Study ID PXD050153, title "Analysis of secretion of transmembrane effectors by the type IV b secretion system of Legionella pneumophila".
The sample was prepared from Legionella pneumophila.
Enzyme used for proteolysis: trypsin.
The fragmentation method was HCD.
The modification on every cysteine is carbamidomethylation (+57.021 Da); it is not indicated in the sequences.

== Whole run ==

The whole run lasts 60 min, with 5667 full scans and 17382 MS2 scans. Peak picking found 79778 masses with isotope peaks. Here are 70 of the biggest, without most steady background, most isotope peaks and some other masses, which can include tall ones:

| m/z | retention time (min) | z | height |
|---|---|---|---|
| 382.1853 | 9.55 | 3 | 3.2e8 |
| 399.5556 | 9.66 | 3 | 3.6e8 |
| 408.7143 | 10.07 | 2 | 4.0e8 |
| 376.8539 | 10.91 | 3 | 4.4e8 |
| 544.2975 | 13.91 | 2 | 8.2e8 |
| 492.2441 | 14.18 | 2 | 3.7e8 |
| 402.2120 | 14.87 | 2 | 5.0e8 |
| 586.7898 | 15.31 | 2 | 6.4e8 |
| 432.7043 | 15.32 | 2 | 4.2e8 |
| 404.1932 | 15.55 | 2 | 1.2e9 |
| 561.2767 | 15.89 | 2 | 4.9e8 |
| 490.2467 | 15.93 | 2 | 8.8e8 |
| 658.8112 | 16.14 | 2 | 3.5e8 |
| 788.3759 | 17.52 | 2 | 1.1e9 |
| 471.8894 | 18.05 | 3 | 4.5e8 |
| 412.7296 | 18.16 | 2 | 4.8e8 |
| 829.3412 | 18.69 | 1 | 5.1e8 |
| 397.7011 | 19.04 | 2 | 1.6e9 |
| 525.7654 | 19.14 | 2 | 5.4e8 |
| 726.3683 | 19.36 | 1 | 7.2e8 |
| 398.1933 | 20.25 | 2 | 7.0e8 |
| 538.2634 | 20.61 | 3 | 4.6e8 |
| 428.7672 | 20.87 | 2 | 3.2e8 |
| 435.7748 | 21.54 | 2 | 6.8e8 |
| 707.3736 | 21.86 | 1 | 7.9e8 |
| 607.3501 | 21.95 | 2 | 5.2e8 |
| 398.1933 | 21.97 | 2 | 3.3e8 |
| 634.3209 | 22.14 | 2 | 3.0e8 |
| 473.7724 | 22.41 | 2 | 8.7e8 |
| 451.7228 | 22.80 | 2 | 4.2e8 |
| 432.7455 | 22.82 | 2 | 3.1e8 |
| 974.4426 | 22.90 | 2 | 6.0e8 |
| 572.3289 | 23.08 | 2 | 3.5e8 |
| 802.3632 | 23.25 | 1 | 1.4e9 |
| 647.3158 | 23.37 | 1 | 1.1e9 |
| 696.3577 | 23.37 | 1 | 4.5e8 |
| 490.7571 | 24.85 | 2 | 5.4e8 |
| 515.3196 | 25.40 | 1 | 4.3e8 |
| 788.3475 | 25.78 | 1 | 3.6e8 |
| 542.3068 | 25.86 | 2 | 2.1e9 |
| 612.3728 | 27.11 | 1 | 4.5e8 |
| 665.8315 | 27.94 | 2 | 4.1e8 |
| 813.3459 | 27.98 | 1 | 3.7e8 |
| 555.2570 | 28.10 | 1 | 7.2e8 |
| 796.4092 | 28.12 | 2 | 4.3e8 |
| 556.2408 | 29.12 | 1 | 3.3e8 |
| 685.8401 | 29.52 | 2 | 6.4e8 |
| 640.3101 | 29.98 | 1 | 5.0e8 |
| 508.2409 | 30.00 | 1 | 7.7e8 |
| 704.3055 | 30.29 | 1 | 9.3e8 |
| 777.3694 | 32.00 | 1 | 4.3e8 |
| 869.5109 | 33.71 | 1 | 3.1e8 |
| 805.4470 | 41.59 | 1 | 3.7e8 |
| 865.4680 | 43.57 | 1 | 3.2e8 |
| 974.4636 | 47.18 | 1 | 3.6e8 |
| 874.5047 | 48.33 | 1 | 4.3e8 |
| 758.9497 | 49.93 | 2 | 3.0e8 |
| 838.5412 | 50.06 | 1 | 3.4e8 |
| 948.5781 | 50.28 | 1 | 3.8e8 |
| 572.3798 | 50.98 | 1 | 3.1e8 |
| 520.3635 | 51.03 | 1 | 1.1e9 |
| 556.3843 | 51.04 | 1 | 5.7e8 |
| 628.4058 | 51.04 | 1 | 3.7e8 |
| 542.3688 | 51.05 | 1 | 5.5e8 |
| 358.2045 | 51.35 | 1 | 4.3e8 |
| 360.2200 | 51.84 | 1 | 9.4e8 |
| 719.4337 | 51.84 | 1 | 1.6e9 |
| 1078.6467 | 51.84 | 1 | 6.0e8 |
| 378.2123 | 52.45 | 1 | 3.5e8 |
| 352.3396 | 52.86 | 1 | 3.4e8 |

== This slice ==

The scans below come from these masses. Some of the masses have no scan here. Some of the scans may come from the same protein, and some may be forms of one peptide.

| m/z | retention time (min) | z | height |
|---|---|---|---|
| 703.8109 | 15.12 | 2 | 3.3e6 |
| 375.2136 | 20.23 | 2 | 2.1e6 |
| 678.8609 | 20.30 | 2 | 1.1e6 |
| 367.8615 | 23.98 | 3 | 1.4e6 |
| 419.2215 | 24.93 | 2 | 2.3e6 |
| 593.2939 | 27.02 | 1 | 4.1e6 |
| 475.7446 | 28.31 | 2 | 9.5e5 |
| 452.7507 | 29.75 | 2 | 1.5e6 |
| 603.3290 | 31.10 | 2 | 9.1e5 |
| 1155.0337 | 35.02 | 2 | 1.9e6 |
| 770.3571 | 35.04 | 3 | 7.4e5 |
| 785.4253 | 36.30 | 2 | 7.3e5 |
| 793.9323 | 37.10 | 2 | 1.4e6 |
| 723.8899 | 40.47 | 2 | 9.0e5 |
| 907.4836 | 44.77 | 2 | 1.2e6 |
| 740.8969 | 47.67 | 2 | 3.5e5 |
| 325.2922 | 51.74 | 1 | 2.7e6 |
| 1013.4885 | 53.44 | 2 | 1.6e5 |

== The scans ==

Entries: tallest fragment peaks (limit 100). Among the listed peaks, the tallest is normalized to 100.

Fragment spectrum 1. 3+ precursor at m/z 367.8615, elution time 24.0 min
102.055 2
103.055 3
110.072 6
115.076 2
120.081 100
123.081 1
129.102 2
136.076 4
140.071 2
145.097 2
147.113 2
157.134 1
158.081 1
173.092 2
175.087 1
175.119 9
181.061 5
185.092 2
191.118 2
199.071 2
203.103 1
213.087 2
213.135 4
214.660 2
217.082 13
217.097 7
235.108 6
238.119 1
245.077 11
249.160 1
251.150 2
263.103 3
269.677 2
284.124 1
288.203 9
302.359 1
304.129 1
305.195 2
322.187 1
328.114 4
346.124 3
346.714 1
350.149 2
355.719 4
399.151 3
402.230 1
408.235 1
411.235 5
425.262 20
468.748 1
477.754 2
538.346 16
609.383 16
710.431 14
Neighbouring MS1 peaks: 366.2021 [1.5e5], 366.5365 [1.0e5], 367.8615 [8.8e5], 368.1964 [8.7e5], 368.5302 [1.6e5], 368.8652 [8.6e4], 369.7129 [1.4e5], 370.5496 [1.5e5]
Fragment assignments:
- 175.119: y1
- 288.203: y2
- 425.262: y3
- 213.135: y3++
- 538.346: y4
- 269.677: y4++
- 609.383: y5
- 305.195: y5++
- 710.431: y6
- 355.719: y6++
- 477.754: y8++
- 263.103: b2
- 408.235: y3-NH3
- 346.714: y6-H2O++
- 411.235: y7-H2O++
- 468.748: y8-H2O++
- 235.108: a2
- 145.097: int TA-CO
- 173.092: int TA
- 217.082: int DE-CO
- 245.077: int DE
- 251.150: int LH
- 322.187: int ALH
- 328.114: int DET-H2O
- 346.124: int DET
- 102.055: E immonium
- 110.072: H immonium
- 120.081: F immonium
Peptide call: FDETALHLR (very strong)

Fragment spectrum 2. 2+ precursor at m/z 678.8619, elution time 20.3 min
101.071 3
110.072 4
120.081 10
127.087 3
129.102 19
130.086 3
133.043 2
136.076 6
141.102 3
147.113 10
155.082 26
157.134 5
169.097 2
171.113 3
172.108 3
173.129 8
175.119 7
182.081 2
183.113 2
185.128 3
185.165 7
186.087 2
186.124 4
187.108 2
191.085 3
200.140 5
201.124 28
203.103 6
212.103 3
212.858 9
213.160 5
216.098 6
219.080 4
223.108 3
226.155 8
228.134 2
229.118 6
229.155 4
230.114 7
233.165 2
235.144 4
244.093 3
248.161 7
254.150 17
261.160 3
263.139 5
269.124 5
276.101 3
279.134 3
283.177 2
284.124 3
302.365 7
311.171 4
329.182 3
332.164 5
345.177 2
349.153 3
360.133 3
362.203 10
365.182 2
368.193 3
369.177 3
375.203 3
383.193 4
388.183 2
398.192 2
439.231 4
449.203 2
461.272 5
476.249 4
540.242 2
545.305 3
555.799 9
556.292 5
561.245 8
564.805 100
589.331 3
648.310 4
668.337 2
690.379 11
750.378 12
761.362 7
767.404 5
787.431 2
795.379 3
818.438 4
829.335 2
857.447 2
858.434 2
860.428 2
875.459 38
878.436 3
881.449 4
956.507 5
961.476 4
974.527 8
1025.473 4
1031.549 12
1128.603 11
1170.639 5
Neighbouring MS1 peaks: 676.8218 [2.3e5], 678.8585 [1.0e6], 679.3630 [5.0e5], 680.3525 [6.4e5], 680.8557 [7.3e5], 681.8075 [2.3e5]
Fragment assignments:
- 147.113: y1
- 248.161: y2
- 362.203: y3
- 461.272: y4
- 589.331: y5
- 690.379: y6
- 818.438: y7
- 875.459: y8
- 974.527: y9
- 1031.549: y10
- 1128.603: y11
- 564.805: y11++
- 229.118: b2
- 383.193: b4
- 129.102: y1-H2O
- 130.086: y1-NH3
- 345.177: y3-NH3
- 857.447: y8-H2O
- 858.434: y8-NH3
- 555.799: y11-H2O++
- 556.292: y11-NH3++
- 365.182: b4-H2O
- 750.378: b8-H2O
- 878.436: b9-H2O
- 201.124: a2
- 127.087: int PG-CO
- 155.082: int PG
- 186.087: int GQ
- 200.140: int QV-CO
- 212.103: int QT-H2O
- 216.098: int NT
- 228.134: int QV
- 230.114: int QT
- 254.150: int PGV
- 311.171: int PGVG
- 329.182: int TQV
- 439.231: int PGVGQ
- 101.071: Q immonium
Peptide call: DLPGVGQTQVNTK (very strong)

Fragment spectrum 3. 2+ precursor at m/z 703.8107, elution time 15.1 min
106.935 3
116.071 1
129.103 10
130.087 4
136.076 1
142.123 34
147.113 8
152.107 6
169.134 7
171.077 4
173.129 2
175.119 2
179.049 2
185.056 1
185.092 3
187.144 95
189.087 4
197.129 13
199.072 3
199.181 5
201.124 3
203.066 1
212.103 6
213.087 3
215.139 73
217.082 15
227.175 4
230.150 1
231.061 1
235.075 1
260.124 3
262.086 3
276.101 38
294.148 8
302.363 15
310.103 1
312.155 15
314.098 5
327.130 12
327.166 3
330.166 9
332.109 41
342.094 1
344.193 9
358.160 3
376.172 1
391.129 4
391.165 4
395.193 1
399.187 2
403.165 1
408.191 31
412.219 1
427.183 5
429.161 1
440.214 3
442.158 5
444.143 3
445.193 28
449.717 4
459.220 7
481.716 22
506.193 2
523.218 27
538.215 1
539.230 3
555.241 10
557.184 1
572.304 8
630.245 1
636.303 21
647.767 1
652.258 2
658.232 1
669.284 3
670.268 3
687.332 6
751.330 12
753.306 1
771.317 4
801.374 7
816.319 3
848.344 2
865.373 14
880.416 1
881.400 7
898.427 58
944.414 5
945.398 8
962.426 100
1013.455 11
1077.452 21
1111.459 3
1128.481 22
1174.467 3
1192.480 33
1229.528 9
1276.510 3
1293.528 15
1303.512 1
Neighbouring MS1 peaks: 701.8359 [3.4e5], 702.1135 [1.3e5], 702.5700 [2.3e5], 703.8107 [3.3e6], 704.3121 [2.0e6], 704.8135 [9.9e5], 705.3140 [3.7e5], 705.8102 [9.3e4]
Fragment assignments:
- 147.113: y1
- 294.148: y2
- 408.191: y3
- 523.218: y4
- 636.303: y5
- 751.330: y6
- 376.172: y6++
- 865.373: y7
- 962.426: y8
- 481.716: y8++
- 1077.452: y9
- 539.230: y9++
- 1192.480: y10
- 1293.528: y11
- 215.139: b2
- 330.166: b3
- 445.193: b4
- 771.317: b7
- 129.103: y1-H2O
- 130.087: y1-NH3
- 230.150: y2-CH4SO
- 344.193: y3-CH4SO
- 391.165: y3-NH3
- 459.220: y4-CH4SO
- 506.193: y4-NH3
- 572.304: y5-CH4SO
- 687.332: y6-CH4SO
- 801.374: y7-CH4SO
- 848.344: y7-NH3
- 898.427: y8-CH4SO
- 944.414: y8-H2O
- 945.398: y8-NH3
- 449.717: y8-CH4SO++
- 1013.455: y9-CH4SO
- 1128.481: y10-CH4SO
- 1174.467: y10-H2O
- 1229.528: y11-CH4SO
- 1276.510: y11-NH3
- 197.129: b2-H2O
- 312.155: b3-H2O
- 427.183: b4-H2O
- 753.306: b7-H2O
- 187.144: a2
- 185.092: int DP-CO
- 189.087: int TD-CO
- 199.072: int TD-H2O
- 203.066: int DD-CO
- 212.103: int PN
- 213.087: int DP
- 217.082: int TD
- 231.061: int DD
- 262.086: int NM(ox)
- 314.098: int TDD-H2O
- 327.130: int DPN
- 332.109: int TDD
- 429.161: int TDDP
- 440.214: int PNDL
- 442.158: int DDPN
- 555.241: int PNDLD
- 669.284: int PNDLDN
Peptide call: ITDDPNDLDNM(ox)K (very strong)

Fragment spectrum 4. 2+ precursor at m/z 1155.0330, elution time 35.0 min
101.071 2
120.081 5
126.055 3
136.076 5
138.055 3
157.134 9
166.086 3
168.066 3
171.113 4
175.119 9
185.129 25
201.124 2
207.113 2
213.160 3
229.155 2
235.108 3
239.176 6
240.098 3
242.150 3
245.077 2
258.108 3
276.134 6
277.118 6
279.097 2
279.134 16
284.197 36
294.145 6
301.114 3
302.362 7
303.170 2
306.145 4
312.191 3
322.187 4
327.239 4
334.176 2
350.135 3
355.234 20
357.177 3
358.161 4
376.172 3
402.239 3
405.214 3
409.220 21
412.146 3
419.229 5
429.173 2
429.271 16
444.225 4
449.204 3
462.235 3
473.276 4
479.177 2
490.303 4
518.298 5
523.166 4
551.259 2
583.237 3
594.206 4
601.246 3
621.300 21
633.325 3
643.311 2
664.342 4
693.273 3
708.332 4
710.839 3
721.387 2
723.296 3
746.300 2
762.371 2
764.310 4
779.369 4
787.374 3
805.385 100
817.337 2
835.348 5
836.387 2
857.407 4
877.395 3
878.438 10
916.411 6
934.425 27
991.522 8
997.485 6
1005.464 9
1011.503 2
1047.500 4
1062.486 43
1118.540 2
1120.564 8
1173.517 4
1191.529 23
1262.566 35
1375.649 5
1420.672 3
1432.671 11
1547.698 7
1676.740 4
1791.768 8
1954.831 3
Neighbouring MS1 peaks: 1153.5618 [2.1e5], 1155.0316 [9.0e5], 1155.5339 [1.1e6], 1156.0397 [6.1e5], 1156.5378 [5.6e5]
Fragment assignments:
- 175.119: y1
- 322.187: y2
- 409.220: y3
- 621.300: y5
- 708.332: y6
- 805.385: y7
- 1005.464: y9
- 1062.486: y10
- 1191.529: y11
- 1262.566: y12
- 1432.671: y14
- 1547.698: y15
- 1676.740: y16
- 1791.768: y17
- 1954.831: y18
- 185.129: b2
- 284.197: b3
- 355.234: b4
- 518.298: b5
- 633.325: b6
- 762.371: b7
- 877.395: b8
- 1047.500: b10
- 1118.540: b11
- 1375.649: b14
- 787.374: y7-H2O
- 1173.517: y11-H2O
- 916.411: b9-H2O
- 157.134: a2
- 327.239: a4
- 490.303: a5
- 171.113: int VA
- 207.113: int AY-CO
- 213.160: int LV
- 235.108: int AY
- 240.098: int AEG-H2O
- 242.150: int GLA
- 245.077: int DE
- 258.108: int AEG
- 279.097: int YD
- 334.176: int VAY
- 350.135: int AYD
- 357.177: int DGLA
- 449.204: int VAYD
- 479.177: int AYDE
- 523.166: int YDED
- 120.081: F immonium
- 136.076: Y immonium
Peptide call: ALVAYDEDGLAEGAEPSPDSFR (very strong)

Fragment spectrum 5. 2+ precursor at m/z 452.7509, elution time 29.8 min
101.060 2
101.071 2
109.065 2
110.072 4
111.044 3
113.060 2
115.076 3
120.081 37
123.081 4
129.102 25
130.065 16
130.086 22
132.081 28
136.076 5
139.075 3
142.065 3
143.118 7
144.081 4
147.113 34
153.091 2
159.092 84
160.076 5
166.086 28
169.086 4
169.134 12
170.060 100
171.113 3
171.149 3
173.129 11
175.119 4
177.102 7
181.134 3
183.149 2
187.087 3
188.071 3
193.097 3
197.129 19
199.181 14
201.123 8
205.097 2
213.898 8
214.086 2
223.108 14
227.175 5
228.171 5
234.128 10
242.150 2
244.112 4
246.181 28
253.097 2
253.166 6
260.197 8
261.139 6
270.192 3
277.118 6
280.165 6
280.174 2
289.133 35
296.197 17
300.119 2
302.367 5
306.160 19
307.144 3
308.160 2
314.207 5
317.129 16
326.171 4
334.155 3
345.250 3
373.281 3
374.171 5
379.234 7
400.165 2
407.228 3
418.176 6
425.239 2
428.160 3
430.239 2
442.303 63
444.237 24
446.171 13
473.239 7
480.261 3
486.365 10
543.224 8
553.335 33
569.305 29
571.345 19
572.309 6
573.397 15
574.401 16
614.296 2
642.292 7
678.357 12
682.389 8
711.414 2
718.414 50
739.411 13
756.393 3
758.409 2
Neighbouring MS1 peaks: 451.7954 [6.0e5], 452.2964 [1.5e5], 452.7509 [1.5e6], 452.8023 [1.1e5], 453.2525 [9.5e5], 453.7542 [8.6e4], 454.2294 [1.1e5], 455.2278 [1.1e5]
Fragment assignments:
- 147.113: y1
- 246.181: y2
- 345.250: y3
- 442.303: y4
- 571.345: y5
- 718.414: y6
- 334.155: b2
- 129.102: y1-H2O
- 130.086: y1-NH3
- 228.171: y2-H2O
- 553.335: y5-H2O
- 306.160: a2
- 444.237: prec-NH3++
- 296.197: int PVV
- 308.160: int EPV-H2O
- 326.171: int EPV
- 374.171: int FEP
- 425.239: int EPVV
- 473.239: int FEPV
- 120.081: F immonium
- 159.092: W immonium
Peptide call: WFEPVVK (very strong)

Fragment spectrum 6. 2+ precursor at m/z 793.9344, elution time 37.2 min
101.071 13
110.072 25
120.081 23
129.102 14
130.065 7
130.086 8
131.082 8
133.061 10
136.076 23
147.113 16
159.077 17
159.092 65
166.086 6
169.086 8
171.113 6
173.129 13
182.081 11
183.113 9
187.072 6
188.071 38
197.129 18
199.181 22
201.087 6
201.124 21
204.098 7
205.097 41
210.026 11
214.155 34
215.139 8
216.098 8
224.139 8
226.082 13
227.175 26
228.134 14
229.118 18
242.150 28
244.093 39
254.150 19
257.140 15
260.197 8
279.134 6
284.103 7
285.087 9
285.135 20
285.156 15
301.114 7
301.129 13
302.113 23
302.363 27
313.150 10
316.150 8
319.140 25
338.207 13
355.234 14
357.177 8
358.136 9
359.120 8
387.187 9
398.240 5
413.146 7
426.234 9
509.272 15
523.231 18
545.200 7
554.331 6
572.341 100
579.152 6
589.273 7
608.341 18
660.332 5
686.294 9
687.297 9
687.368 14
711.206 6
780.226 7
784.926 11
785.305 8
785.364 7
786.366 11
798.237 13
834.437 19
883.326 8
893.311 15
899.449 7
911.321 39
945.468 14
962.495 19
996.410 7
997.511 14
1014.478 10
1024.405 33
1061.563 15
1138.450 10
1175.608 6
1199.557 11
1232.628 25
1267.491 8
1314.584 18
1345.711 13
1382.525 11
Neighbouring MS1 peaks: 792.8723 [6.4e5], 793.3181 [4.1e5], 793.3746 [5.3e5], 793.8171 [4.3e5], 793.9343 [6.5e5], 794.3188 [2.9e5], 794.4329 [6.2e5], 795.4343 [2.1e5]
Fragment assignments:
- 147.113: y1
- 260.197: y2
- 572.341: y5
- 687.368: y6
- 834.437: y7
- 962.495: y8
- 1061.563: y9
- 1175.608: y10
- 1232.628: y11
- 1345.711: y12
- 242.150: b2
- 355.234: b3
- 129.102: y1-H2O
- 130.086: y1-NH3
- 554.331: y5-H2O
- 945.468: y8-NH3
- 224.139: b2-H2O
- 338.207: b3-NH3
- 509.272: b5-NH3
- 608.341: b6-NH3
- 997.511: b9-H2O
- 101.071: a1
- 214.155: a2
- 784.926: prec-H2O++
- 285.156: int LGN
- 313.150: int PSQ
- 398.240: int LLGN
- 426.234: int PSQI
- 120.081: F immonium
Peptide call: QLLGNVQFDPSQIK (very strong)

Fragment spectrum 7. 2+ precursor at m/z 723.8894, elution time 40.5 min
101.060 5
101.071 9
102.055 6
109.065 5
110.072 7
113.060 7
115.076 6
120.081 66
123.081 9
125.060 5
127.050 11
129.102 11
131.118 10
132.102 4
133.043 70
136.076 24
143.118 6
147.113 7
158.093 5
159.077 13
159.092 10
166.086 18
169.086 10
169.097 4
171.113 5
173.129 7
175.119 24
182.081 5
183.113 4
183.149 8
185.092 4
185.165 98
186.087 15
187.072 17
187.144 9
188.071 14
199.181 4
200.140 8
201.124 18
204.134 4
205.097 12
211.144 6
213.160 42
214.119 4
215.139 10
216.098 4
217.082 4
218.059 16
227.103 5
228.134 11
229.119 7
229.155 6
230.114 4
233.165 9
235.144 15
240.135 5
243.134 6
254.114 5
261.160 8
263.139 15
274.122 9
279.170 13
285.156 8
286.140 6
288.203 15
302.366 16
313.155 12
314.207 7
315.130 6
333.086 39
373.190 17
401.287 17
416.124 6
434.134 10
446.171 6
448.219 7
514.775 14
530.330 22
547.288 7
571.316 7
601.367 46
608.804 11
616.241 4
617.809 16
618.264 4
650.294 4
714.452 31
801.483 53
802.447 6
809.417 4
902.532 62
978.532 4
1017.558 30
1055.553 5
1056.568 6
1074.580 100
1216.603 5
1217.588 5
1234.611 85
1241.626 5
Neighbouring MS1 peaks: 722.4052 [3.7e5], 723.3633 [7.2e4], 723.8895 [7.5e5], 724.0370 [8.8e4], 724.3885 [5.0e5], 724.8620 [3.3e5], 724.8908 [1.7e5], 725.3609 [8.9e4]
Fragment assignments:
- 175.119: y1
- 288.203: y2
- 401.287: y3
- 530.330: y4
- 601.367: y5
- 714.452: y6
- 801.483: y7
- 902.532: y8
- 1017.558: y9
- 1074.580: y10
- 1234.611: y11
- 617.809: y11++
- 213.160: b2
- 373.190: b3
- 158.093: y1-NH3
- 1056.568: y10-H2O
- 1216.603: y11-H2O
- 1217.588: y11-NH3
- 608.804: y11-H2O++
- 185.165: a2
- 173.129: int SL-CO
- 183.113: int SL-H2O
- 201.124: int SL
- 215.139: int EI-CO
- 217.082: int DT
- 218.059: int CG
- 243.134: int EI
- 274.122: int LC
- 333.086: int CGD
- 434.134: int CGDT
- 446.171: int LCGD
- 102.055: E immonium
- 133.043: C(cam) immonium
Peptide call: VLCGDTSLAEILR (very strong)

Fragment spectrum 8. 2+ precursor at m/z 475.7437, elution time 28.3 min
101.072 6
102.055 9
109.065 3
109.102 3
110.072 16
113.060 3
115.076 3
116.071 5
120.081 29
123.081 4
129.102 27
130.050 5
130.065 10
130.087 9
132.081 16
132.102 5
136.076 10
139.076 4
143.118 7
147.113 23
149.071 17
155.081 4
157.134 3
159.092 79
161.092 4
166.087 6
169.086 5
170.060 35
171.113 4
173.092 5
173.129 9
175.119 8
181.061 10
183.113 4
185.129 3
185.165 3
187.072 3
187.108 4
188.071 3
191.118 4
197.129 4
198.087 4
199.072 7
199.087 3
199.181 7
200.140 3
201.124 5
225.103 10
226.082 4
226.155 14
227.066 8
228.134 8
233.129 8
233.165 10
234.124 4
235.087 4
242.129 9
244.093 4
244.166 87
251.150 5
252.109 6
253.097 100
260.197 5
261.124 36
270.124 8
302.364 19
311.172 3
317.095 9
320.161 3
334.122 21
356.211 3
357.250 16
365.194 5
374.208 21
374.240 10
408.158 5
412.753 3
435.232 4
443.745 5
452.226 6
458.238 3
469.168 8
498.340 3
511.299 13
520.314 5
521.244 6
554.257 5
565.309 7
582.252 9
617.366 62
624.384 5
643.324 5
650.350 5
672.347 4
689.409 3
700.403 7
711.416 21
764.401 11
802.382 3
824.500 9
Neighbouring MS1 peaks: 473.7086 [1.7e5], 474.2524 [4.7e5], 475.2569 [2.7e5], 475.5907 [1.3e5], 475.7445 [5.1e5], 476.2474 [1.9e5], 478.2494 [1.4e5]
Fragment assignments:
- 147.113: y1
- 244.166: y2
- 357.250: y3
- 520.314: y4
- 617.366: y5
- 764.401: y6
- 334.122: b2
- 129.102: y1-H2O
- 130.087: y1-NH3
- 226.155: y2-H2O
- 700.403: y6-CH4SO
- 270.124: b2-CH4SO
- 643.324: b5-CH4SO
- 443.745: prec-CH4SO++
- 374.208: int PYL
- 408.158: int M(ox)PY
- 521.244: int M(ox)PYL
- 136.076: Y immonium
- 159.092: W immonium
Peptide call: WM(ox)PYLPK (very strong)
Probably co-isolated: QDEGGLLSLHNIK, 3+, precursor 475.26. Ions: b2 244.093, y2 260.197, y3 374.240, y4 511.299, y5 624.384, y6 711.416, y7 824.500

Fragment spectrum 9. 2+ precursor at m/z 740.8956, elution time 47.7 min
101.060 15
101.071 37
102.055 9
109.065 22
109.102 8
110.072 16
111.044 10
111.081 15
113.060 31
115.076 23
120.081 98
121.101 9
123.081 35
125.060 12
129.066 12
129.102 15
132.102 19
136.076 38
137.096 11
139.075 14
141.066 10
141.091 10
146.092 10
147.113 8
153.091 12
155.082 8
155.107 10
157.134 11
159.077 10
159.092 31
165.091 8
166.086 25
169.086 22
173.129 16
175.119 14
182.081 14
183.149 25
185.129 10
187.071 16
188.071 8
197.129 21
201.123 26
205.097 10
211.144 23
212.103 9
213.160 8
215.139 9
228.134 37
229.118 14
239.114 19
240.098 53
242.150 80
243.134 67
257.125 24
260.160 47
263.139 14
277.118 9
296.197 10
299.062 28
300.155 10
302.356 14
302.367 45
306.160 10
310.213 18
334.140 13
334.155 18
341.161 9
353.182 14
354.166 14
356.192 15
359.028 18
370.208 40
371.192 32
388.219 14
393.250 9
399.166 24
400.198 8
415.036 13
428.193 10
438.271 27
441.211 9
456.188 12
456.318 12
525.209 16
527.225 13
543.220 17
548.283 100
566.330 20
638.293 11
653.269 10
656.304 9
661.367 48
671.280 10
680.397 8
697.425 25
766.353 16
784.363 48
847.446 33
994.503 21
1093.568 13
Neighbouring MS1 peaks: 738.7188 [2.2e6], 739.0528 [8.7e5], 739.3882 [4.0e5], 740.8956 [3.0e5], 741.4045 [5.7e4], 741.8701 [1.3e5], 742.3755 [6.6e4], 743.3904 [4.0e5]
Fragment assignments:
- 132.102: y1
- 260.160: y2
- 388.219: y3
- 697.425: y6
- 201.123: b2
- 656.304: b6
- 784.363: b7
- 994.503: b9
- 1093.568: b10
- 242.150: y2-H2O
- 243.134: y2-NH3
- 370.208: y3-H2O
- 371.192: y3-NH3
- 680.397: y6-NH3
- 638.293: b6-H2O
- 766.353: b7-H2O
- 173.129: a2
- 101.071: Q immonium
- 159.092: W immonium
Peptide call: ISGPWDQPIVQQL (very strong)

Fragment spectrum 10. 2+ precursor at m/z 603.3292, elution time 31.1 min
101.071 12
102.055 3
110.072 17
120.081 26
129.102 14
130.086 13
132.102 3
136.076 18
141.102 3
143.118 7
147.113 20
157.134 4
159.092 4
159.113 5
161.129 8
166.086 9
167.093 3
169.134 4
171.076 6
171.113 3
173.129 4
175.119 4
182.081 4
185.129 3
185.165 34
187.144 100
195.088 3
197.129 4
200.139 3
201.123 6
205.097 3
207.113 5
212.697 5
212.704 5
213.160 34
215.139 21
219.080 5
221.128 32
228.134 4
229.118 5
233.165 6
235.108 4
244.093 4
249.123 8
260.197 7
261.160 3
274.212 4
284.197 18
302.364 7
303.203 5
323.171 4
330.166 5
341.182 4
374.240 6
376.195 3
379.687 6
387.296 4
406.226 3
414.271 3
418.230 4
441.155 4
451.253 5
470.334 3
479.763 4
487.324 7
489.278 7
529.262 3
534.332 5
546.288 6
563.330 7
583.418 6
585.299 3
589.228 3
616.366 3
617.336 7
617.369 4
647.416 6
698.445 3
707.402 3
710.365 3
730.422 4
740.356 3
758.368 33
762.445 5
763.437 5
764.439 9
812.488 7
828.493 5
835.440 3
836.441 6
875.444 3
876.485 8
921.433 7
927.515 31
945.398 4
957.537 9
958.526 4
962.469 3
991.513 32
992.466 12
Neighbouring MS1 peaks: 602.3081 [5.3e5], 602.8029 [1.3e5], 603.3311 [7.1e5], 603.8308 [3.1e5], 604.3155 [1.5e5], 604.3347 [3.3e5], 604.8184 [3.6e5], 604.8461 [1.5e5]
Fragment assignments:
- 147.113: y1
- 260.197: y2
- 374.240: y3
- 487.324: y4
- 828.493: y7
- 957.537: y8
- 249.123: b2
- 129.102: y1-H2O
- 130.086: y1-NH3
- 589.228: b5-NH3
- 221.128: a2
- 102.055: E immonium
- 120.081: F immonium
Peptide call: TFENNIINIK (strong)

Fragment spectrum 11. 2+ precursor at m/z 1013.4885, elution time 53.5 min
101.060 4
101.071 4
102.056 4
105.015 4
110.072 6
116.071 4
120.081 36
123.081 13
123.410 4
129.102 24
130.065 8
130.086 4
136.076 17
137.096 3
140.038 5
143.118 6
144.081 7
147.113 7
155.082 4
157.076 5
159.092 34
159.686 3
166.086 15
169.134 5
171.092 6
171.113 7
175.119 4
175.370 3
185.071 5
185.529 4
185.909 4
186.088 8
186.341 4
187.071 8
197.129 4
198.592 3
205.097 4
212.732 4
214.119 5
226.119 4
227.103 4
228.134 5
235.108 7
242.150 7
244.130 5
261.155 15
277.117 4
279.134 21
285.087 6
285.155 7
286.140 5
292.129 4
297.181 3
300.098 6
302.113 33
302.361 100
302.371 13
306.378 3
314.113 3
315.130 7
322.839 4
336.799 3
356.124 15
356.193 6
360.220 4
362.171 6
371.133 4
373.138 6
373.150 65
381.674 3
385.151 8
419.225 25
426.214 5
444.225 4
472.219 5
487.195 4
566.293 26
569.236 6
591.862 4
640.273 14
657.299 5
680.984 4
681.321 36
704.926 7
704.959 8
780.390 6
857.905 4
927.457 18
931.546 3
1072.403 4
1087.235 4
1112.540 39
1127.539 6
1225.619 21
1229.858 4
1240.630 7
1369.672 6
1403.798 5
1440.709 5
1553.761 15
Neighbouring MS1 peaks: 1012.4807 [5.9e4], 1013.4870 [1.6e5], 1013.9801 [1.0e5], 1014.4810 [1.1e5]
Fragment assignments: nothing assigned
Peptide call: unidentified

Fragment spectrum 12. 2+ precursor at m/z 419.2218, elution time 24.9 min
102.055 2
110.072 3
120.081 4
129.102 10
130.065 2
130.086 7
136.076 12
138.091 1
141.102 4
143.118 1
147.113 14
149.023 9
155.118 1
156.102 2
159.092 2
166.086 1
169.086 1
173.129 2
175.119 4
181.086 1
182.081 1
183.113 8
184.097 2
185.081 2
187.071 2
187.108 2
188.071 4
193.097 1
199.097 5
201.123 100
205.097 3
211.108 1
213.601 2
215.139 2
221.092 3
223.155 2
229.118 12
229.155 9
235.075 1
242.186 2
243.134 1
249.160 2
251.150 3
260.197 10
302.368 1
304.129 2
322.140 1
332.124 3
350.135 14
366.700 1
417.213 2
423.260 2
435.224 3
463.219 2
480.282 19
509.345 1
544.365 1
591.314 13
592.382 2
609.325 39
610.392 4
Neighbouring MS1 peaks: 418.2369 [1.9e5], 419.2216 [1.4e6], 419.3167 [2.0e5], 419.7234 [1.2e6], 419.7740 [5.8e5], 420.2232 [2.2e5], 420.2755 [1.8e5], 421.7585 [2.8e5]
Fragment assignments:
- 147.113: y1
- 260.197: y2
- 423.260: y3
- 480.282: y4
- 609.325: y5
- 229.118: b2
- 129.102: y1-H2O
- 130.086: y1-NH3
- 242.186: y2-H2O
- 591.314: y5-H2O
- 211.108: b2-H2O
- 201.123: a2
- 187.071: int EG
- 193.097: int GY-CO
- 215.139: int LE-CO
- 221.092: int GY
- 243.134: int LE
- 332.124: int EGY-H2O
- 350.135: int EGY
- 463.219: int LEGY
- 102.055: E immonium
- 136.076: Y immonium
Peptide call: DLEGYIK (very strong)

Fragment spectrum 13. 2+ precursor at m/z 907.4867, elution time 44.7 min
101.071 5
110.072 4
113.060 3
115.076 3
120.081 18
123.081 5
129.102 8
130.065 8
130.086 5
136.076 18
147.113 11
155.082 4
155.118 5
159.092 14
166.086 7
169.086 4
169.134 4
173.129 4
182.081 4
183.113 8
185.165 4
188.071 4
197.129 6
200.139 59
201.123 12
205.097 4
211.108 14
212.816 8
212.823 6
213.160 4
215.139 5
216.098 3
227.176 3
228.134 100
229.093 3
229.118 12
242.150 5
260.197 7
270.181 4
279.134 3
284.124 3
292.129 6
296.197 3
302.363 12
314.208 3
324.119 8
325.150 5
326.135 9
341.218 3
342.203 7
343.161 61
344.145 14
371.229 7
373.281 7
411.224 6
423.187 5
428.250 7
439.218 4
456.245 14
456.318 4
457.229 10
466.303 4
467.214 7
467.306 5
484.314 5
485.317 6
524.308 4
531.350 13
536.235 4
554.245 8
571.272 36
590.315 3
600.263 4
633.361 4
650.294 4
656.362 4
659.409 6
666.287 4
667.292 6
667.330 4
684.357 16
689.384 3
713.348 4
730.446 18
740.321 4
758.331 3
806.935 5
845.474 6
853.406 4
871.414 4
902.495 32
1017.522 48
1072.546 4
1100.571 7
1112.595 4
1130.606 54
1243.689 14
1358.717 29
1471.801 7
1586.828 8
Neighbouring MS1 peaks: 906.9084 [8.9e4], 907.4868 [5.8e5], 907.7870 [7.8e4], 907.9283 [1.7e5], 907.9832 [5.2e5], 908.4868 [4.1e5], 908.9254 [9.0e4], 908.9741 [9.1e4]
Fragment assignments:
- 147.113: y1
- 260.197: y2
- 373.281: y3
- 531.350: y5
- 659.409: y6
- 730.446: y7
- 845.474: y8
- 902.495: y9
- 1017.522: y10
- 1130.606: y11
- 1243.689: y12
- 1358.717: y13
- 1471.801: y14
- 1586.828: y15
- 228.134: b2
- 343.161: b3
- 456.245: b4
- 571.272: b5
- 684.357: b6
- 129.102: y1-H2O
- 130.086: y1-NH3
- 456.318: y4-H2O
- 1112.595: y11-H2O
- 211.108: b2-NH3
- 325.150: b3-H2O
- 326.135: b3-NH3
- 439.218: b4-NH3
- 554.245: b5-NH3
- 667.330: b6-NH3
- 200.139: a2
- 428.250: a4
- 656.362: a6
- 197.129: int TL-H2O
- 201.123: int LD-CO
- 215.139: int TL
- 227.176: int II
- 229.118: int LD
- 342.203: int LDI
- 344.145: int DID
- 457.229: int LDID
- 101.071: Q immonium
Peptide call: NLDIDIIDGDAQGTLLK (very strong)

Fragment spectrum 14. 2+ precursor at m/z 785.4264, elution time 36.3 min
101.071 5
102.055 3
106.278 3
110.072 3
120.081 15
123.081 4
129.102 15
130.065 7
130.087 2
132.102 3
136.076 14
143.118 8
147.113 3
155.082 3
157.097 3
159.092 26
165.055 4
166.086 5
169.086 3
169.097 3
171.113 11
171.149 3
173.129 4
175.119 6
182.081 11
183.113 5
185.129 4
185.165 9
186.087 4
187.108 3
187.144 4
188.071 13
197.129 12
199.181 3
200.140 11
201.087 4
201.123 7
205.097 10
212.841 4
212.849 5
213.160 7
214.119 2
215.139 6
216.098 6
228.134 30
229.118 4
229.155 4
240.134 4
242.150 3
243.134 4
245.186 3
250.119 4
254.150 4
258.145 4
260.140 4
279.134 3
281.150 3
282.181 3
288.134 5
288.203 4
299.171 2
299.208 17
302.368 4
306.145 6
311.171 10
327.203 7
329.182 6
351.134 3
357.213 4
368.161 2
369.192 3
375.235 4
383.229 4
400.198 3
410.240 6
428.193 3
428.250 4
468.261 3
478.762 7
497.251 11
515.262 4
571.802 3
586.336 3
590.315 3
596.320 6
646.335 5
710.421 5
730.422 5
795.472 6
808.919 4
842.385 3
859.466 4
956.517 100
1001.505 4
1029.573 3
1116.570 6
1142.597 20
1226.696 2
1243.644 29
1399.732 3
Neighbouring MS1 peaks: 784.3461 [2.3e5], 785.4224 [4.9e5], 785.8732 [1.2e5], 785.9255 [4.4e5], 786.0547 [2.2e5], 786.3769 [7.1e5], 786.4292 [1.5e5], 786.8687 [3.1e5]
Fragment assignments:
- 175.119: y1
- 288.203: y2
- 375.235: y3
- 730.422: y6
- 859.466: y7
- 956.517: y8
- 478.762: y8++
- 1142.597: y9
- 571.802: y9++
- 1243.644: y10
- 1399.732: y12
- 171.113: b2
- 228.134: b3
- 327.203: b4
- 428.250: b5
- 410.240: b5-H2O
- 596.320: b6-H2O
- 143.118: a2
- 200.140: a3
- 299.208: a4
- 129.102: int GV-CO
- 157.097: int GV
- 173.129: int VT-CO
- 183.113: int VT-H2O
- 201.123: int VT
- 240.134: int GVT-H2O
- 242.150: int QL
- 258.145: int GVT
- 260.140: int TW-CO
- 288.134: int TW
- 311.171: int QLS-H2O
- 329.182: int QLS
- 101.071: Q immonium
- 102.055: E immonium
- 159.092: W immonium
Peptide call: VAGVTWPENQLSIR (very strong)

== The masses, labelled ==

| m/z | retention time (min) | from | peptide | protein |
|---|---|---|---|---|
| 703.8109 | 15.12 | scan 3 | ITDDPNDLDNM(ox)K | TIGR02099 family protein (A0AAP8XW49) |
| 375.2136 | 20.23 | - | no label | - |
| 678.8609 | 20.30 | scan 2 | DLPGVGQTQVNTK | lspE |
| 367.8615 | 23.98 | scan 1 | FDETALHLR | Lpg1148 family Dot/Icm T4SS effector (A0AAN5Q4B3) |
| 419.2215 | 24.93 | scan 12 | DLEGYIK | TIGR02099 family protein (A0AAP8XW49) |
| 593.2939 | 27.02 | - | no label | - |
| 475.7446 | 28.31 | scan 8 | WM(ox)PYLPK | TIGR02099 family protein (A0AAP8XW49) |
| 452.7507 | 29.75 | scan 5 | WFEPVVK | TIGR02099 family protein (A0AAP8XW49) |
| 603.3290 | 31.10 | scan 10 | TFENNIINIK | TIGR02099 family protein (A0AAP8XW49) |
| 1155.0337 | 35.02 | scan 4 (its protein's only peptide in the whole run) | ALVAYDEDGLAEGAEPSPDSFR | rpsI (rests on one peptide) |
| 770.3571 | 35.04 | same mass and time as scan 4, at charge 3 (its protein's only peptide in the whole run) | ALVAYDEDGLAEGAEPSPDSFR | rpsI (rests on one peptide) |
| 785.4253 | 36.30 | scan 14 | VAGVTWPENQLSIR | TIGR02099 family protein (A0AAP8XW49) |
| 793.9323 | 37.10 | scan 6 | QLLGNVQFDPSQIK | TIGR02099 family protein (A0AAP8XW49) |
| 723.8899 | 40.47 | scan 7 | VLCGDTSLAEILR | lspE |
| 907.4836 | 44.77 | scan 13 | NLDIDIIDGDAQGTLLK | TIGR02099 family protein (A0AAP8XW49) |
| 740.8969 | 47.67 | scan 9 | ISGPWDQPIVQQL | TIGR02099 family protein (A0AAP8XW49) |
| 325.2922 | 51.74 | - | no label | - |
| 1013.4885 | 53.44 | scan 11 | no label | - |

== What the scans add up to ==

- Scans 2 and 7: 2 peptides of Type II secretion system protein E (lspE, I7I3L4). These scans cover residues 288-300 and 477-489 of its 494 residues.
- Scans 3, 5, 6, 8, 9, 10, 12, 13 and 14: 9 peptides of TIGR02099 family protein (JBJ86_14820, A0AAP8XW49). These scans cover residues 70-76, 214-227, 326-339, 513-519, 584-590, 595-611, 689-698, 785-796 and 1254-1266 of its 1273 residues.